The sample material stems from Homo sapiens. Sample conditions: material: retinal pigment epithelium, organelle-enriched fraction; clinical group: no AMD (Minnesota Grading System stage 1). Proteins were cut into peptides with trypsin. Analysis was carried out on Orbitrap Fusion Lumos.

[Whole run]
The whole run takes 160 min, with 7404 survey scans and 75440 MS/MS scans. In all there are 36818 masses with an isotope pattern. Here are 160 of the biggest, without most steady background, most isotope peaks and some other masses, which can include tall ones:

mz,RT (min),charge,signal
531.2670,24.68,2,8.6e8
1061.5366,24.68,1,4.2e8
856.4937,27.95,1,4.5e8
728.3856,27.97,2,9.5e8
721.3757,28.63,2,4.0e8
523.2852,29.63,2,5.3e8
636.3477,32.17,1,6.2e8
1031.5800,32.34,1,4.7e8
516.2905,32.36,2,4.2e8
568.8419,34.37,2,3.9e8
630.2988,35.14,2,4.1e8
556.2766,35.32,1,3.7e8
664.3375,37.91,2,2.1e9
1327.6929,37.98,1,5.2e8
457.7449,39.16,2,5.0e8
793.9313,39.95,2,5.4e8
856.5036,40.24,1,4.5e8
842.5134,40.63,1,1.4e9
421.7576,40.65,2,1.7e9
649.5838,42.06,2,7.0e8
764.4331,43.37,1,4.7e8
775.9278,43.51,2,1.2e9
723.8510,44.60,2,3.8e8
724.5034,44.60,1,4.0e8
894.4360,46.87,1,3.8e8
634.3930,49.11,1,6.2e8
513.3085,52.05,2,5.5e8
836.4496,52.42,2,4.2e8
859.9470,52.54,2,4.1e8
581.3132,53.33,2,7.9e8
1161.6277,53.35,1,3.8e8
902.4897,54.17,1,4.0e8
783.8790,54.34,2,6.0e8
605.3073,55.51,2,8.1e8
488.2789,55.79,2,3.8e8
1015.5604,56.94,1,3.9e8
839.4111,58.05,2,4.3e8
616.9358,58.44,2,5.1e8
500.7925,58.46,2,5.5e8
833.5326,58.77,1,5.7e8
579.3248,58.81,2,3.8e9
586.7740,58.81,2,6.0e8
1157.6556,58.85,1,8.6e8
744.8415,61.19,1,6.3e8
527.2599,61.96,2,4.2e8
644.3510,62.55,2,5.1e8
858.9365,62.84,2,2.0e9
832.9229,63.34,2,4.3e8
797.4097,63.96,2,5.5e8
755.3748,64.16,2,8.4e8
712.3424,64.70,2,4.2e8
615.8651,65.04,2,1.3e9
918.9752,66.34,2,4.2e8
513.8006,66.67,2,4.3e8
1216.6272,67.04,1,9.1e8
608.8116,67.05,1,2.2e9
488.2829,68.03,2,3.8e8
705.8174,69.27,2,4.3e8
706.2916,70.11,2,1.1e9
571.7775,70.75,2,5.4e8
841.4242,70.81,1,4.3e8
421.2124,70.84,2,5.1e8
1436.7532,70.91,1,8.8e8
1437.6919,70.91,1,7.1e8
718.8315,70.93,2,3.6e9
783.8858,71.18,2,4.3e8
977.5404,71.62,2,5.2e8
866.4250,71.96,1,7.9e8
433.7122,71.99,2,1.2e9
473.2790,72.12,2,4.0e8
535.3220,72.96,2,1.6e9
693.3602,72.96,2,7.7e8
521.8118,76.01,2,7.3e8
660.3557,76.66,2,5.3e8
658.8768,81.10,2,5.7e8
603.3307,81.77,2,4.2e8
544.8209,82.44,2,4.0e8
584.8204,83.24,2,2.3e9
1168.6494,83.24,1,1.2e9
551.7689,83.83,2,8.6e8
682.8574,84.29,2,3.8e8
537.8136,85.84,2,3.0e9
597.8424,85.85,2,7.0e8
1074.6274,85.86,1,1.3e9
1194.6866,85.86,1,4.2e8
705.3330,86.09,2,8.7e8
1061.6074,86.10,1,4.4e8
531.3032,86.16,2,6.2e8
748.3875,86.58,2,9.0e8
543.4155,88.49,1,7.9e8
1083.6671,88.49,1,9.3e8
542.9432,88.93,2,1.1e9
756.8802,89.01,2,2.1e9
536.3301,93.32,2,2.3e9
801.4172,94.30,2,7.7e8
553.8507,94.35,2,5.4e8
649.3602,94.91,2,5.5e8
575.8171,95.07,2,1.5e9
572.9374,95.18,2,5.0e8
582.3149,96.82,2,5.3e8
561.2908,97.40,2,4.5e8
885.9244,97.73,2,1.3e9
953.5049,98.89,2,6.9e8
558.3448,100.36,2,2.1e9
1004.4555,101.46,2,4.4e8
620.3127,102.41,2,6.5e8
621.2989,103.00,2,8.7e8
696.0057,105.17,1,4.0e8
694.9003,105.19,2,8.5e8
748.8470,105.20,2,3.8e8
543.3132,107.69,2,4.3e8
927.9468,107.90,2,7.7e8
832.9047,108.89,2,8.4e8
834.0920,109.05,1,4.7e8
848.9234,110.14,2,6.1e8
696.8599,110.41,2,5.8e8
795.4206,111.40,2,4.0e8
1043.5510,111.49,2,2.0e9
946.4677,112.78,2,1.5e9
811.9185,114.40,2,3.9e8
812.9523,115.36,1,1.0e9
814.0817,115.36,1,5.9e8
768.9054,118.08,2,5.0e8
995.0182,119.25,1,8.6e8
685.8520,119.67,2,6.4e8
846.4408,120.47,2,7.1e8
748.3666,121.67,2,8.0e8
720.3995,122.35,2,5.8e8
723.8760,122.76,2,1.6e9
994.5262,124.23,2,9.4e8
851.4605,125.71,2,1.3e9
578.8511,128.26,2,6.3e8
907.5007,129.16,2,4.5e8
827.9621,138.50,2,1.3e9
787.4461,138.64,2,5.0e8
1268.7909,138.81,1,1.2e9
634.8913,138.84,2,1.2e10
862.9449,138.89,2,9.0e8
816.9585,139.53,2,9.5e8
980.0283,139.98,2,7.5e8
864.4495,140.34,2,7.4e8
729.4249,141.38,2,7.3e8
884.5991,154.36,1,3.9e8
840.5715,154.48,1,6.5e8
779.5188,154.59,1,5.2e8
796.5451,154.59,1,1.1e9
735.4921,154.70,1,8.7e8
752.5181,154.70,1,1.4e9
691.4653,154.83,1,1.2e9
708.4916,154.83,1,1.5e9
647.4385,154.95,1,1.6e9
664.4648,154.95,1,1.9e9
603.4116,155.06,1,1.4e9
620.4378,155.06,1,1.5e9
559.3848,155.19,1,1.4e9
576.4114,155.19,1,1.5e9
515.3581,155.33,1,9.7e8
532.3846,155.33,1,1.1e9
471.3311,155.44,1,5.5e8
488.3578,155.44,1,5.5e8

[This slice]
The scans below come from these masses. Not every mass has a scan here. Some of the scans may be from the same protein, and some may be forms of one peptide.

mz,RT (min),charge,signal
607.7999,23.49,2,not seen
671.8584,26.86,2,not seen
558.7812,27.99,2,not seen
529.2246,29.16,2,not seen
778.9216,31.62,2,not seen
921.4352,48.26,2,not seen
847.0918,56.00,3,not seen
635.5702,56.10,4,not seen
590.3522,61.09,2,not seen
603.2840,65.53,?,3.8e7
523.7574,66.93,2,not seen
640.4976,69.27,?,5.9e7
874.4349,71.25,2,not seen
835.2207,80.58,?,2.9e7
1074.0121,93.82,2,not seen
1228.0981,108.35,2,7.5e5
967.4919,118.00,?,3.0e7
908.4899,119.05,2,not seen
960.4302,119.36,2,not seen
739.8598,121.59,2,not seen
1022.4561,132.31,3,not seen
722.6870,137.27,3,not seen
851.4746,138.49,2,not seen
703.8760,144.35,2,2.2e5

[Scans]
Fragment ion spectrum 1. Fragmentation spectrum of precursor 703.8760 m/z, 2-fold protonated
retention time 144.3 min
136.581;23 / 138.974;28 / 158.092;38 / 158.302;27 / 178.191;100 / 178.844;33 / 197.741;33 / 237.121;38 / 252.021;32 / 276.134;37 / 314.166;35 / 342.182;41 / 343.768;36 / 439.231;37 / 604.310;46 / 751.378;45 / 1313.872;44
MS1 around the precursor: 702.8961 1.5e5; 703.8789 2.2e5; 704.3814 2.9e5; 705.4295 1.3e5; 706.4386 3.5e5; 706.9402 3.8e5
Identified fragments: 237.121 (y2 +AF) | 604.310 (y6) | 751.378 (y7 +F) | 276.134 (b2 +QF) | 439.231 (int. PVGNA)
Peptide call: QFLPVAFPVGNAF (confidence 85%) / another sequence or form (confidence 15%)

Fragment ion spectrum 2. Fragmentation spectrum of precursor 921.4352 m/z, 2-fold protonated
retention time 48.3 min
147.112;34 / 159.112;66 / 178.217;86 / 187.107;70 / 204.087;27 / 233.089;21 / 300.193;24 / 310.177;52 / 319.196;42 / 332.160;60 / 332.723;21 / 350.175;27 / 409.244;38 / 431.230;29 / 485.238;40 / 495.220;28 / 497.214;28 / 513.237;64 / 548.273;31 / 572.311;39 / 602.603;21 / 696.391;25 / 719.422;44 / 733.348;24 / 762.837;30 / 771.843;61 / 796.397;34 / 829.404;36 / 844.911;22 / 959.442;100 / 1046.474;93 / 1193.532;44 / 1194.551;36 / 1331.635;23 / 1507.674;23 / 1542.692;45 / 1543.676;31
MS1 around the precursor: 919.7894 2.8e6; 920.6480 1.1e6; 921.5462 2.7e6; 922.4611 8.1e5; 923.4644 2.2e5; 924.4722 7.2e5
Identified fragments: 147.112 (y1 +K) | 319.196 (y3 +TA) | 548.273 (y5 +ND) | 733.348 (y7 +NA) | 959.442 (y9 +PE) | 1046.474 (y10 +S) | 1193.532 (y11 +F) | 1542.692 (y14 +PDH) | 771.843 (y14^2) | 187.107 (b2 +SV) | 300.193 (b3 +L) | 796.397 (b7) | 762.837 (y14-H2O^2) | 159.112 (a2) | 332.160 (int. FSP) | 497.214 (int. PDHF)
Peptide call: SVLPDHFSPENANDTAK (confidence 99%)

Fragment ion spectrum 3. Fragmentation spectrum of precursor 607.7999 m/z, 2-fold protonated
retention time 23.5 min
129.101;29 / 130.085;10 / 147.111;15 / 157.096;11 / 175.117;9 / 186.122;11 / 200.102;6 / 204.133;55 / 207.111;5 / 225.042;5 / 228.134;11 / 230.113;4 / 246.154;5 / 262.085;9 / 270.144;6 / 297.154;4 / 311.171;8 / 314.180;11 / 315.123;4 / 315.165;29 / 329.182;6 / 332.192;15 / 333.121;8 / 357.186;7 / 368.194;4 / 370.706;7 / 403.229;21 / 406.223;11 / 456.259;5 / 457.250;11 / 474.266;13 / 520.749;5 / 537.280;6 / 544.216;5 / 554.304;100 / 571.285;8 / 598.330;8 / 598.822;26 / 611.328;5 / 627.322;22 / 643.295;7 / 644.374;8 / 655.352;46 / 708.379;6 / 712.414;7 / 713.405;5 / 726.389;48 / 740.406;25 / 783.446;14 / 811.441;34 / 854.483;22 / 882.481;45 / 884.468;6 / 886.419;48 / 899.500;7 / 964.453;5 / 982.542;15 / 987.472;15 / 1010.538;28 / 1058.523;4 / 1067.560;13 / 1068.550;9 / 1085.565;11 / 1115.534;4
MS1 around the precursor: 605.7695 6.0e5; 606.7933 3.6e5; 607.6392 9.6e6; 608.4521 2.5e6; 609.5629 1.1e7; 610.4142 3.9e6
Identified fragments: 175.117 (y1 +R) | 246.154 (y2 +A) | 457.250 (y4 +PN) | 554.304 (y5 +P) | 655.352 (y6 +T) | 726.389 (y7 +A) | 886.419 (y8 +C[Carbamidomethyl]) | 987.472 (y9 +T) | 1115.534 (y11 +GA) | 157.096 (b2 +VG) | 228.134 (b3 +A) | 329.182 (b4 +T) | 537.280 (y5-NH3) | 708.379 (y7-H2O) | 520.749 (y10-H2O^2) | 311.171 (b4-H2O) | 643.295 (b7-H2O) | 129.101 (a2) | 230.113 (int. GAT) | 270.144 (int. ATP) | 333.121 (int. ATC[Carbamidomethyl])
Peptide call: VGATC[Carbamidomethyl]ATPPNAR (confidence 99%)

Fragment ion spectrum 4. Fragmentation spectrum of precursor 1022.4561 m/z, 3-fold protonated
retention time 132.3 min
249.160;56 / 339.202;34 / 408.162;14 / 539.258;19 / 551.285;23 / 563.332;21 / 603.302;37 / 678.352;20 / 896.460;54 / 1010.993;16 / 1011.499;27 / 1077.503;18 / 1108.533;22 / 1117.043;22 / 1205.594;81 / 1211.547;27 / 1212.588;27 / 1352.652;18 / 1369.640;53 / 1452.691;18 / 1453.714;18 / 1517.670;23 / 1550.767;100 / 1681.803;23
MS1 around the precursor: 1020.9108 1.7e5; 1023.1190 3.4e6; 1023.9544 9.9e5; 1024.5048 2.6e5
Identified fragments: nothing assigned
Peptide call: no confident match

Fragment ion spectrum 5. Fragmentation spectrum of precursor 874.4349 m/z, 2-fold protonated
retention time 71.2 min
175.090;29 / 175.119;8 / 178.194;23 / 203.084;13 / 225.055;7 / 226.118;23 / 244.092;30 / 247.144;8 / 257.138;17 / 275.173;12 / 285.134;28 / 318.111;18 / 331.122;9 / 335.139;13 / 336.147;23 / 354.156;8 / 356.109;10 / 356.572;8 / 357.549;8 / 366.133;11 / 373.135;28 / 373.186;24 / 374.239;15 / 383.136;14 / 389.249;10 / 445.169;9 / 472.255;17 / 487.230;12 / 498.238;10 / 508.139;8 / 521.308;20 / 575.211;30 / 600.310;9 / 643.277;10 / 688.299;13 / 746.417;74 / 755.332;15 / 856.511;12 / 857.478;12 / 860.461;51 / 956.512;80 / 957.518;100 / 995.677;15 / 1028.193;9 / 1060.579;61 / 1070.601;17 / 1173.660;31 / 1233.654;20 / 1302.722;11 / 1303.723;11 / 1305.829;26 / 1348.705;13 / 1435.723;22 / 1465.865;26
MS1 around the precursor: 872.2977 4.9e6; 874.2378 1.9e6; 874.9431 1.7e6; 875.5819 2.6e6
Identified fragments: 275.173 (y2 +QK) | 374.239 (y3 +V) | 521.308 (y4 +F) | 746.417 (y6 +PQ) | 860.461 (y7 +N) | 1060.579 (y9 +TV) | 1173.660 (y10 +I) | 203.084 (b2 +AM) | 318.111 (b3 +D) | 575.211 (b5 +QE) | 688.299 (b6 +I) | 175.090 (a2) | 373.135 (int. DQE) | 373.186 (int. PQF) | 472.255 (int. PQFV) | 487.230 (int. NPQF) | 600.310 (int. PQFVQ)
Peptide call: AMDQEITVNPQFVQK (confidence 99%)

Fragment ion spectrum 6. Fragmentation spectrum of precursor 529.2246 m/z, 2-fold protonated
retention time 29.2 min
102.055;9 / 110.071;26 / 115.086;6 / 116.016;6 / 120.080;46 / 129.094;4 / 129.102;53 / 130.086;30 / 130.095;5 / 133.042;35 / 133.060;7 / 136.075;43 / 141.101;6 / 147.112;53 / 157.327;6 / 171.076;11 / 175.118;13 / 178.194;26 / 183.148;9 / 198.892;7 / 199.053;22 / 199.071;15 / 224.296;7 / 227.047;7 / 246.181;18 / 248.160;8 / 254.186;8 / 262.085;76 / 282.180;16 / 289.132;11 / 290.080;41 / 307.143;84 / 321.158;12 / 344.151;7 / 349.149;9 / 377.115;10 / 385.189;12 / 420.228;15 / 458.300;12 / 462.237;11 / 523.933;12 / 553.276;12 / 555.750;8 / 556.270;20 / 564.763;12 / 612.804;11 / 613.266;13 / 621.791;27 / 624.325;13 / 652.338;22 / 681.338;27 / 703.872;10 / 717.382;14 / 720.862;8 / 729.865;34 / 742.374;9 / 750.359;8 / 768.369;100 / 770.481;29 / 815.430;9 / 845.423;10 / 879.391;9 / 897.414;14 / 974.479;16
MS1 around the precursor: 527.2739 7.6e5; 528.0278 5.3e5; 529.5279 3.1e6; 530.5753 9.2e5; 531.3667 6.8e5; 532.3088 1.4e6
Identified fragments: 147.112 (y1 +K) | 307.143 (y2 +C[Carbamidomethyl]) | 420.228 (y3 +I) | 681.338 (y6 +GGF) | 768.369 (y7 +S) | 897.414 (y8 +E) | 290.080 (b2 +C[Carbamidomethyl]E) | 377.115 (b3 +S) | 129.102 (y1-H2O) | 130.086 (y1-NH3) | 289.132 (y2-H2O) | 750.359 (y7-H2O) | 133.042 (a1) | 262.085 (a2) | 349.149 (int. SGGF) | 102.055 (imm(E)) | 120.080 (imm(F))
Peptide call: C[Carbamidomethyl]ESGGFIC[Carbamidomethyl]K (confidence 99%)

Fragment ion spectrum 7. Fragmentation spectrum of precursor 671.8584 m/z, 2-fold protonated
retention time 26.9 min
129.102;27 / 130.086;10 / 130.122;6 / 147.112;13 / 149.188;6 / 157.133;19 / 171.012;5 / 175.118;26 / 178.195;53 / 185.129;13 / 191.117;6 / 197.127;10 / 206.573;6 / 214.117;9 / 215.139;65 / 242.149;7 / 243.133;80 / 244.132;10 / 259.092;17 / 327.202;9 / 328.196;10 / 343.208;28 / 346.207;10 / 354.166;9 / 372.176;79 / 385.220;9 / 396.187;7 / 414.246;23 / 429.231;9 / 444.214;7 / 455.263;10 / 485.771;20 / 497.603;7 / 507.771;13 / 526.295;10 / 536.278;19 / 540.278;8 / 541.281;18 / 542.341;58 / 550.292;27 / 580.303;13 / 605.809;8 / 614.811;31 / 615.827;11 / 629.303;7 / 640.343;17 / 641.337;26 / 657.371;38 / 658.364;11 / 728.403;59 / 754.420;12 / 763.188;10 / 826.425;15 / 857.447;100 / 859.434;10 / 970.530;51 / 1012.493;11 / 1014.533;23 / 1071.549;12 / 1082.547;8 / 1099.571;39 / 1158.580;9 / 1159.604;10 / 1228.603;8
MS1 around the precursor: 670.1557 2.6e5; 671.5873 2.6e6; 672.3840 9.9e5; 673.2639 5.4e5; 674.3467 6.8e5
Identified fragments: 175.118 (y1 +R) | 343.208 (y3 +PA) | 414.246 (y4 +A) | 542.341 (y5 +K) | 657.371 (y6 +D) | 728.403 (y7 +A) | 857.447 (y8 +E) | 429.231 (y8^2) | 970.530 (y9 +I) | 485.771 (y9^2) | 1099.571 (y10 +E) | 550.292 (y10^2) | 1228.603 (y11 +E) | 614.811 (y11^2) | 243.133 (b2 +LE) | 372.176 (b3 +E) | 640.343 (y6-NH3) | 1082.547 (y10-NH3) | 541.281 (y10-H2O^2) | 605.809 (y11-H2O^2) | 354.166 (b3-H2O) | 215.139 (a2) | 259.092 (int. EE)
Peptide call: LEEIEADKAPAR via the M+1 peak (confidence 90%)

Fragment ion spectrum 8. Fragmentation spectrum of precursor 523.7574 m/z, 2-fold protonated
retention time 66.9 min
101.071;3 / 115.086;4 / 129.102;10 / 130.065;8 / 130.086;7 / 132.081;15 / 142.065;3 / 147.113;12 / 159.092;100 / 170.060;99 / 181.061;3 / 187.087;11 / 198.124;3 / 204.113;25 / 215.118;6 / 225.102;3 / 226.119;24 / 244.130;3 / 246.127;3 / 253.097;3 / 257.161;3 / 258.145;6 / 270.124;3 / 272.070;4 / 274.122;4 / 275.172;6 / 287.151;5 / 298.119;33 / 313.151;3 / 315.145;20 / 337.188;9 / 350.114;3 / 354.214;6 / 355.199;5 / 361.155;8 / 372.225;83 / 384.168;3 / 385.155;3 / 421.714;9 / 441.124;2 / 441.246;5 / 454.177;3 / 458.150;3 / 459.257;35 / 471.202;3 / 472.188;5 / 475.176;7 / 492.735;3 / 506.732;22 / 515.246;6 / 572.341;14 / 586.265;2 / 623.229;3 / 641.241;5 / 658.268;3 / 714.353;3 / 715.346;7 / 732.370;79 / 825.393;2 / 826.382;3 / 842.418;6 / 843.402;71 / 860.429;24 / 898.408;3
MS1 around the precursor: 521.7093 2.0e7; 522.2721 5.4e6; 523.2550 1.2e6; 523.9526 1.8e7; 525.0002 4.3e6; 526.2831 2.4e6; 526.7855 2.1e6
Identified fragments: 147.113 (y1 +K) | 275.172 (y2 +Q) | 372.225 (y3 +P) | 459.257 (y4 +S) | 572.341 (y5 +L) | 732.370 (y6 +C[Carbamidomethyl]) | 860.429 (y7 +Q) | 315.145 (b2 +WQ) | 475.176 (b3 +C[Carbamidomethyl]) | 129.102 (y1-H2O) | 130.086 (y1-NH3) | 257.161 (y2-H2O) | 258.145 (y2-NH3) | 354.214 (y3-H2O) | 355.199 (y3-NH3) | 441.246 (y4-H2O) | 715.346 (y6-NH3) | 842.418 (y7-H2O) | 843.402 (y7-NH3) | 421.714 (y7-H2O^2) | 298.119 (b2-NH3) | 458.150 (b3-NH3) | 658.268 (b5-NH3) | 287.151 (a2) | 515.246 (p-NH3^2) | 198.124 (int. PQ-CO) | 226.119 (int. PQ) | 246.127 (int. C[Carbamidomethyl]L-CO) | 274.122 (int. C[Carbamidomethyl]L) | 313.151 (int. SPQ) | 361.155 (int. C[Carbamidomethyl]LS) | 101.071 (imm(Q)) | 159.092 (imm(W))
Peptide call: WQC[Carbamidomethyl]LSPQK (confidence 99%)

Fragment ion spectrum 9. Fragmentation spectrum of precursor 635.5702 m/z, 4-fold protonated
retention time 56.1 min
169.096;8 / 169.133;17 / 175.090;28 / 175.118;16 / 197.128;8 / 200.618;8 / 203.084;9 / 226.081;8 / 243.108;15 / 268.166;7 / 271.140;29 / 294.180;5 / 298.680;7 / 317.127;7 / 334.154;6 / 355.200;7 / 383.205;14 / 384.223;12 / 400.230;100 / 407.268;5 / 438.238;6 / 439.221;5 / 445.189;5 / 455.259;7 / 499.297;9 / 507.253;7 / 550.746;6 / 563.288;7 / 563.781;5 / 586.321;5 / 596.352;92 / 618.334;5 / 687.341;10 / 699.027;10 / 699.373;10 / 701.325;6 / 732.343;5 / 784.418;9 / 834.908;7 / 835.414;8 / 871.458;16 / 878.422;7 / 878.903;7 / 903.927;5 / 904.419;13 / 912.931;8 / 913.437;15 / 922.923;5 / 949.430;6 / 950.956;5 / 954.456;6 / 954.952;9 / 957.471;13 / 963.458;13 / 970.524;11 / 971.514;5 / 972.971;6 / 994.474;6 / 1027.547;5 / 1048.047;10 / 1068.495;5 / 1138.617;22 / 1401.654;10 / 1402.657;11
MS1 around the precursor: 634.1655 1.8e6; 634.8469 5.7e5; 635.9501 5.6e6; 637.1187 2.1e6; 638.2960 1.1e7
Identified fragments: 175.118 (y1 +R) | 400.230 (y3 +PQ) | 200.618 (y3^2) | 499.297 (y4 +V) | 596.352 (y5 +P) | 298.680 (y5^2) | 784.418 (y7 +ST) | 871.458 (y8 +S) | 970.524 (y9 +V) | 1138.617 (y11 +PA) | 1048.047 (y19^2) | 699.027 (y19^3) | 203.084 (b2 +AM) | 317.127 (b3 +N) | 445.189 (b4 +Q) | 1401.654 (b12) | 701.325 (b12^2) | 834.908 (b15^2 +PAV) | 878.422 (b16^2 +S) | 383.205 (y3-NH3) | 912.931 (b17-H2O^2) | 913.437 (b17-NH3^2) | 963.458 (b18-H2O^2) | 175.090 (a2) | 169.096 (int. PA) | 169.133 (int. PV-CO) | 197.128 (int. PV) | 243.108 (int. NQ) | 268.166 (int. PAV) | 294.180 (int. PVP) | 835.414 (b15^2 13C) | 1402.657 (b12 13C)
Peptide call: AMNQPLNHMNLHPAVSSTPVPQR (confidence 99%)

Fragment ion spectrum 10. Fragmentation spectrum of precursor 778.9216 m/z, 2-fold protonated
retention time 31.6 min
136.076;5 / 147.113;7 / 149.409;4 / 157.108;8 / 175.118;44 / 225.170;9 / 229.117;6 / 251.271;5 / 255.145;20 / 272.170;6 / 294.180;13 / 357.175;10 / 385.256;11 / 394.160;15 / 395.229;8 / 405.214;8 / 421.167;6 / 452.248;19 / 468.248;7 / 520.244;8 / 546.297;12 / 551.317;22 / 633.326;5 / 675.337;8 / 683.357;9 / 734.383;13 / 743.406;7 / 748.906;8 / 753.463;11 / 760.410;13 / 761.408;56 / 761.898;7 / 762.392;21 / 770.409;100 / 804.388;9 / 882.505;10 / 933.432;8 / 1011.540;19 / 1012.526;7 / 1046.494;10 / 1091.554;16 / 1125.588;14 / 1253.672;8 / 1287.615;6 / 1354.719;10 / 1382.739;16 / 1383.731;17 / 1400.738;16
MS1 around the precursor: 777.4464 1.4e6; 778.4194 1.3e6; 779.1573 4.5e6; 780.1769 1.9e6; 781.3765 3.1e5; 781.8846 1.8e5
Identified fragments: 175.118 (y1 +R) | 546.297 (y4 +NKE) | 675.337 (y5 +E) | 804.388 (y6 +E) | 933.432 (y7 +E) | 1046.494 (y8 +L) | 1400.738 (y11 +LQL) | 753.463 (b6) | 882.505 (b7 +E) | 1011.540 (b8 +E) | 1125.588 (b9 +N) | 1253.672 (b10 +K) | 1382.739 (b11 +E) | 157.108 (y1-H2O) | 1383.731 (y11-NH3) | 683.357 (b11-NH3^2) | 770.409 (p-NH3^2)
Peptide call: RLQLLEEENKER (confidence 99%)

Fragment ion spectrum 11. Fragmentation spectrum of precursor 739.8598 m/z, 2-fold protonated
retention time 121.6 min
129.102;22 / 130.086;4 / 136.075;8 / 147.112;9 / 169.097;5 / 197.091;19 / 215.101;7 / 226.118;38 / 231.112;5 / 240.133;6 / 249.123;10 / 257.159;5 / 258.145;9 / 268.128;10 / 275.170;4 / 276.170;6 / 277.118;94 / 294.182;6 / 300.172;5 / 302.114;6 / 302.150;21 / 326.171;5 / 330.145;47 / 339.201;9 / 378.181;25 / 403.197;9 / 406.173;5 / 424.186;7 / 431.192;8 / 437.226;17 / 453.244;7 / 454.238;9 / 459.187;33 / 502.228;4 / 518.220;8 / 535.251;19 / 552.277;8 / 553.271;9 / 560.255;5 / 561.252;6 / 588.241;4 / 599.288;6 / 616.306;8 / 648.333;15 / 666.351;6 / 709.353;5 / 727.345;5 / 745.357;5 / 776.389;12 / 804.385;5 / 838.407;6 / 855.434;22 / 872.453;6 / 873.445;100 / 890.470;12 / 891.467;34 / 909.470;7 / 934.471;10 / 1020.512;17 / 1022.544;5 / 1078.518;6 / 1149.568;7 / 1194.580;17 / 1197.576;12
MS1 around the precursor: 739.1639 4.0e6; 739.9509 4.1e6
Identified fragments: nothing assigned
Peptide call: no reliable match

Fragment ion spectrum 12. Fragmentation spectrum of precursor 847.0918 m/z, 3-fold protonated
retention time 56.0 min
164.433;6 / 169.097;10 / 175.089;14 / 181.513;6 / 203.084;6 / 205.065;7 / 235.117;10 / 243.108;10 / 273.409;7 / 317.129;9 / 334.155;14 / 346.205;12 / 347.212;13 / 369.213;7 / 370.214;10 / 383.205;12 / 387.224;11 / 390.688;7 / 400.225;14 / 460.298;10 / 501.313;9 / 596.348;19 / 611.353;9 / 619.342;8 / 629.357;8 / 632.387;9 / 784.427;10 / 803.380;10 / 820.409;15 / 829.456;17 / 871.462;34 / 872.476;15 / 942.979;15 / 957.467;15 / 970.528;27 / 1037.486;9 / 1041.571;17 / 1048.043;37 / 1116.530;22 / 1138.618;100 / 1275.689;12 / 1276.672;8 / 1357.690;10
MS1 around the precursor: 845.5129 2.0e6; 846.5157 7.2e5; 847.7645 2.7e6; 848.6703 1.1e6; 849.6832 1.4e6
Same neutral mass as scan 9, in a different charge state and at about the same time. Recurring here: that scan's b3, y3, y5, y7, y8, y9, y11 and y19^2.
Identified fragments: 400.225 (y3 +PQR) | 596.348 (y5 +PV) | 784.427 (y7 +ST) | 871.462 (y8 +S) | 970.528 (y9 +V) | 1041.571 (y10 +A) | 1138.618 (y11 +P) | 1275.689 (y12 +H) | 942.979 (y17^2) | 1048.043 (y19^2 +PL) | 203.084 (b2 +AM) | 317.129 (b3 +N) | 383.205 (y3-NH3) | 175.089 (a2) | 169.097 (int. PA) | 235.117 (int. HP) | 243.108 (int. NQ)
Peptide call: AMNQPLNHMNLHPAVSSTPVPQR (confidence 99%)

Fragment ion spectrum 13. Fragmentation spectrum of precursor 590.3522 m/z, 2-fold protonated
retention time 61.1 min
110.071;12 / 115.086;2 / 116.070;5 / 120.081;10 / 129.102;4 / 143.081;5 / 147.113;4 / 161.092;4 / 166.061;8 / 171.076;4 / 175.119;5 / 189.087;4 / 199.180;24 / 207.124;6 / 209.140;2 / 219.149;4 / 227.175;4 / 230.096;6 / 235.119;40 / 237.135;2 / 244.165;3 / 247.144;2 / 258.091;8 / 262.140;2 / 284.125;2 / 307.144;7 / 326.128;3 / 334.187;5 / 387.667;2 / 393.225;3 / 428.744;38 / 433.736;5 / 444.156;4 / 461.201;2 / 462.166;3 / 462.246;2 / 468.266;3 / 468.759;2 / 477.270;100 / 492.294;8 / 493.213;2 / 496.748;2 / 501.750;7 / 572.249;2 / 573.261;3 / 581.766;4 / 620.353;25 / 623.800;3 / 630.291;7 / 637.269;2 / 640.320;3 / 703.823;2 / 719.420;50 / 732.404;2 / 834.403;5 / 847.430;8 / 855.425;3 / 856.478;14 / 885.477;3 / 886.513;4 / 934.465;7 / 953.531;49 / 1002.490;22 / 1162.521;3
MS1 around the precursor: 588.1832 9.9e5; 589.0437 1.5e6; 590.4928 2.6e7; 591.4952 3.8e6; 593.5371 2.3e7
Identified fragments: 175.119 (y1 +R) | 393.225 (y3 +FA) | 492.294 (y4 +V) | 620.353 (y5 +Q) | 719.420 (y6 +V) | 856.478 (y7 +H) | 428.744 (y7^2) | 953.531 (y8 +P) | 477.270 (y8^2) | 227.175 (b2 +LI) | 468.759 (y8-NH3^2) | 199.180 (a2) | 207.124 (int. PH-CO) | 209.140 (int. HV-CO) | 219.149 (int. VF-CO) | 235.119 (int. PH) | 237.135 (int. HV) | 247.144 (int. VF) | 334.187 (int. PHV) | 462.246 (int. PHVQ) | 110.071 (imm(H)) | 120.081 (imm(F))
Peptide call: LIPHVQVFAR (confidence 99%)

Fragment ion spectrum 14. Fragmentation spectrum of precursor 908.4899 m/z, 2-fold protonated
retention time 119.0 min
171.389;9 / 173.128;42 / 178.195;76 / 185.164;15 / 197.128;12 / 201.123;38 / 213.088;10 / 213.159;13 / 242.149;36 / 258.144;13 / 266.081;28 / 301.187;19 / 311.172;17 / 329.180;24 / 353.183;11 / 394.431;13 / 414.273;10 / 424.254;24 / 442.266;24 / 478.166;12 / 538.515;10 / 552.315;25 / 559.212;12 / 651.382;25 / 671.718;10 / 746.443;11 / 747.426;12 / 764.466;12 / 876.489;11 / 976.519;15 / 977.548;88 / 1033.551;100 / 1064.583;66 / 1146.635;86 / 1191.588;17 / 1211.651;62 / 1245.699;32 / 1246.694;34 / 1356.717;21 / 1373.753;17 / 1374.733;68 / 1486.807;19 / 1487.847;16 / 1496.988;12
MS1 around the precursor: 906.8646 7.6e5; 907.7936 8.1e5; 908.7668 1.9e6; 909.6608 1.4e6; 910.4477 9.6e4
Identified fragments: 977.548 (y8) | 1064.583 (y9 +S) | 1211.651 (y10 +F) | 201.123 (b2 +SL) | 442.266 (b4 +IQ) | 424.254 (b4-H2O) | 173.128 (a2) | 414.273 (a4)
Peptide call: SLIQYFSPVIQDHLR (confidence 85%) / another sequence or form (confidence 15%)

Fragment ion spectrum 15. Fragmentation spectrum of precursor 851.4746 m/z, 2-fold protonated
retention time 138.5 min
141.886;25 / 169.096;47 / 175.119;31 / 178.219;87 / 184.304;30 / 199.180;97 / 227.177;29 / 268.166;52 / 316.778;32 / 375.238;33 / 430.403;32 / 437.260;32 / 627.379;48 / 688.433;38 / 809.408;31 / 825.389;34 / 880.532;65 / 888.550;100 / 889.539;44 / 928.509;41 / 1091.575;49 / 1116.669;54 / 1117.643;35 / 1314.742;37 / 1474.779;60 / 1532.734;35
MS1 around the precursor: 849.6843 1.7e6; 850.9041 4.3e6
Identified fragments: 175.119 (y1 +R) | 375.238 (y3 +SL) | 688.433 (y6 +SLL) | 888.550 (y8 +SI) | 1116.669 (y10 +DI) | 1474.779 (y13 +DDQ) | 227.177 (b2 +LI) | 199.180 (a2)
Peptide call: LIDDQDISISLLSLR via the M+1 peak (confidence 90%)

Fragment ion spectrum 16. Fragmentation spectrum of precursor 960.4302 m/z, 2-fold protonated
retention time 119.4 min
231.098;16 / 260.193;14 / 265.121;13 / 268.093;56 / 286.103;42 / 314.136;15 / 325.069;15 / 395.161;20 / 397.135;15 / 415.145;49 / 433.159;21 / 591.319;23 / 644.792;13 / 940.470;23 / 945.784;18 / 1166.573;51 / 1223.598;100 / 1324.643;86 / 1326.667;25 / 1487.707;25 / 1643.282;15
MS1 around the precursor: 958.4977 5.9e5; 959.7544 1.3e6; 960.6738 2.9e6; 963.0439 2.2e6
Identified fragments: 260.193 (y2 +IK) | 591.319 (y5 +AEM) | 940.470 (y8 +SYV) | 1166.573 (y10 +PE) | 1223.598 (y11 +G) | 1324.643 (y12 +T) | 1487.707 (y13 +Y) | 433.159 (b4) | 286.103 (b3-H2O) | 415.145 (b4-H2O) | 231.098 (int. TE) | 314.136 (int. PES)
Peptide call: DSTEYTGPESYVAEMIK (confidence 90%)

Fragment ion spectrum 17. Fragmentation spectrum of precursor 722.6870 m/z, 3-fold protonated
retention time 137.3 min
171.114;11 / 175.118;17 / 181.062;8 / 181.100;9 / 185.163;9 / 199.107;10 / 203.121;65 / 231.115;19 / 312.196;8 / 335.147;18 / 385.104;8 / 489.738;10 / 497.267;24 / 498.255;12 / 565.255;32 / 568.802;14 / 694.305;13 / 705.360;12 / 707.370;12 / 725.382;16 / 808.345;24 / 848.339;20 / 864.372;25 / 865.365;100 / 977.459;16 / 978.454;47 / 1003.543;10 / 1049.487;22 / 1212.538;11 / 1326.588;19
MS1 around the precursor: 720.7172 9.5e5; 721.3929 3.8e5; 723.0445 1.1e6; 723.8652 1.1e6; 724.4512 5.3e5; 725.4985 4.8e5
Identified fragments: 175.118 (y1 +R) | 335.147 (y2 +C[Carbamidomethyl]) | 565.255 (y4 +MV) | 694.305 (y5 +E) | 808.345 (y6 +N) | 865.365 (y7 +G) | 978.454 (y8 +L) | 489.738 (y8^2) | 1049.487 (y9 +A) | 1212.538 (y10 +Y) | 1326.588 (y11 +N) | 231.115 (b2 +MV) | 848.339 (y7-NH3) | 203.121 (a2) | 171.114 (int. LG) | 199.107 (int. PT)
Peptide call: MVPTINAINYALGNEMVC[Carbamidomethyl]R (confidence 99%)

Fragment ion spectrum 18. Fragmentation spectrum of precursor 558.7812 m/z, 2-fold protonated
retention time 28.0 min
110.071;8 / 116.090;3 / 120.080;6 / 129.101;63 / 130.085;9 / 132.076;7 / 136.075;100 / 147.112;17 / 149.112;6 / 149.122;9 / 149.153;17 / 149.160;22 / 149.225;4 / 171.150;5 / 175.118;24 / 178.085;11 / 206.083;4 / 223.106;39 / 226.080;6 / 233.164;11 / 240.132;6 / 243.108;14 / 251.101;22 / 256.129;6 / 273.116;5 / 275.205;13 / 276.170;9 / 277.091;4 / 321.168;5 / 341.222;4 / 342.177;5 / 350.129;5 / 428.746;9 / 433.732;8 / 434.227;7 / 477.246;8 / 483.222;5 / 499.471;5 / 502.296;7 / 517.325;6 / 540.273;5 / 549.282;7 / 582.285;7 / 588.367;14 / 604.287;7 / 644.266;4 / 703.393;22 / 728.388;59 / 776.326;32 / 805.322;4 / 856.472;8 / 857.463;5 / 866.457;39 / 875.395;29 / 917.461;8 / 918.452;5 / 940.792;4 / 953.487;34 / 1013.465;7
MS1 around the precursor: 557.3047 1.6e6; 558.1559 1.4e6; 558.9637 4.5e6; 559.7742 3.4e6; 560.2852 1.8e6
Identified fragments: 147.112 (y1 +K) | 275.205 (y2 +K) | 588.367 (y5 +ALE) | 703.393 (y6 +D) | 866.457 (y7 +Y) | 433.732 (y7^2) | 953.487 (y8 +S) | 477.246 (y8^2) | 251.101 (b2 +YS) | 129.101 (y1-H2O) | 130.085 (y1-NH3) | 223.106 (a2) | 350.129 (int. YDA) | 136.075 (imm(Y))
Peptide call: YSYDALEKK (confidence 99%)

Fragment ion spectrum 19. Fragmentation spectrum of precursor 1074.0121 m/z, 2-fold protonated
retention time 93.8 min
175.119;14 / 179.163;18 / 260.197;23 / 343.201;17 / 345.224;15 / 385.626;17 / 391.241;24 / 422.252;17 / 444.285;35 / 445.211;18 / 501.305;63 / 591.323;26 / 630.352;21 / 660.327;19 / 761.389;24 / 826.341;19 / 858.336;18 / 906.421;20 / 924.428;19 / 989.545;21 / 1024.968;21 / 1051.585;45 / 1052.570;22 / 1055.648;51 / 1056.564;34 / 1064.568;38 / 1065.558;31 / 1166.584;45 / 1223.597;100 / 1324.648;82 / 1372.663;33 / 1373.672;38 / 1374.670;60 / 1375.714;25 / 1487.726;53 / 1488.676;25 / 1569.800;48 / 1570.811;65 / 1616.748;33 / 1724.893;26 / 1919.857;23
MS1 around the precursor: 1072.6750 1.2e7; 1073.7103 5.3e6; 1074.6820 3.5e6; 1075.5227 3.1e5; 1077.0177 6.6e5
Relative to scan 16, the neutral mass is about 227.16 Da heavier. The peaks in common include that scan's y2, y5, y10, y11, y12 and y13. Moved by the same mass: that scan's b4 to 660.327 (b6 here).
Identified fragments: 260.197 (y2 +IK) | 391.241 (y3 +M) | 591.323 (y5 +AE) | 1166.584 (y10) | 1223.597 (y11 +G) | 1324.648 (y12 +T) | 1487.726 (y13 +Y) | 1616.748 (y14 +E) | 1919.857 (y17 +DST) | 343.201 (b3 +VKD) | 660.327 (b6 +STE) | 924.428 (b8 +YT) | 906.421 (b8-H2O) | 445.211 (int. AEMI)
Peptide call: VKDSTEYTGPESYVAEMIK (confidence 99%)

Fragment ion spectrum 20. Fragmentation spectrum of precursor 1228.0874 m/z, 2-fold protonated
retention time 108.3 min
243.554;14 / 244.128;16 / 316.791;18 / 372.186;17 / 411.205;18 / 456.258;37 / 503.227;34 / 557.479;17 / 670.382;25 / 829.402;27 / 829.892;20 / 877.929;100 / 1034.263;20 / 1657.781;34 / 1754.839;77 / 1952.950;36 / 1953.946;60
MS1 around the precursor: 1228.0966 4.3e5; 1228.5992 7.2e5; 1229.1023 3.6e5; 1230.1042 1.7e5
Identified fragments: 456.258 (y4) | 670.382 (y6 +TL) | 1657.781 (y15) | 829.402 (y15^2) | 1754.839 (y16 +P) | 877.929 (y16^2) | 1952.950 (y18 +PT) | 244.128 (b3 +SGV) | 372.186 (b4 +Q) | 503.227 (b5 +M) | 1953.946 (y18 13C)
Peptide call: SGVQMPTPPPSGYNAWDTLPSPR (confidence 90%)

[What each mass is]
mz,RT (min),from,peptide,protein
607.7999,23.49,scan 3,VGATC[Carbamidomethyl]ATPPNAR,CHADL
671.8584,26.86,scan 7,LEEIEADKAPAR via the M+1 peak,ABCF3
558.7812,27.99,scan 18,YSYDALEKK,ATP13A1
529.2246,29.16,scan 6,C[Carbamidomethyl]ESGGFIC[Carbamidomethyl]K,ITPR1
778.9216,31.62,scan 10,RLQLLEEENKER,MFF
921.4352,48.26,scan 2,SVLPDHFSPENANDTAK,VPS35L
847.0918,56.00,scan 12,AMNQPLNHMNLHPAVSSTPVPQR,WWTR1
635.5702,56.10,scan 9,AMNQPLNHMNLHPAVSSTPVPQR,WWTR1
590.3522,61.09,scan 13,LIPHVQVFAR,ATP13A1
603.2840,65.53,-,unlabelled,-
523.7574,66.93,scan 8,WQC[Carbamidomethyl]LSPQK,RGR
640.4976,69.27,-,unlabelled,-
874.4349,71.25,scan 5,AMDQEITVNPQFVQK,COPS3
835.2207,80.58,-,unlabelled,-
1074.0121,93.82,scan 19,VKDSTEYTGPESYVAEMIK,ITPR1
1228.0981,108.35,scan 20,SGVQMPTPPPSGYNAWDTLPSPR,ANKIB1
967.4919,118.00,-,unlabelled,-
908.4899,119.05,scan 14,SLIQYFSPVIQDHLR,SPG11
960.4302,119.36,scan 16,DSTEYTGPESYVAEMIK,ITPR1
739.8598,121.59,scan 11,unlabelled,-
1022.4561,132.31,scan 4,unlabelled,-
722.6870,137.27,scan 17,MVPTINAINYALGNEMVC[Carbamidomethyl]R,RGR
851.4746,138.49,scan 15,LIDDQDISISLLSLR via the M+1 peak,SPG11
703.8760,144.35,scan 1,QFLPVAFPVGNAF,ATP13A1

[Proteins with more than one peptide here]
- Scans 1, 13 and 18: 3 peptides of Endoplasmic reticulum transmembrane helix translocase (ATP13A1, Q9HD20). These scans cover residues 179-200 and 830-839 of its 1204 residues.
- Scans 6, 16 and 19: 3 peptides of Inositol 1,4,5-trisphosphate-gated calcium channel ITPR1 (ITPR1, Q14643). These scans cover residues 1656-1664 and 2658-2676 of its 2758 residues.
- Scans 8 and 17: 2 peptides of RPE-retinal G protein-coupled receptor (RGR, P47804). These scans cover residues 256-274 and 277-284 of its 291 residues.
- Scans 14 and 15: 2 peptides of Spatacsin (SPG11, Q96JI7). These scans cover residues 141-155 and 1390-1404 of its 2443 residues.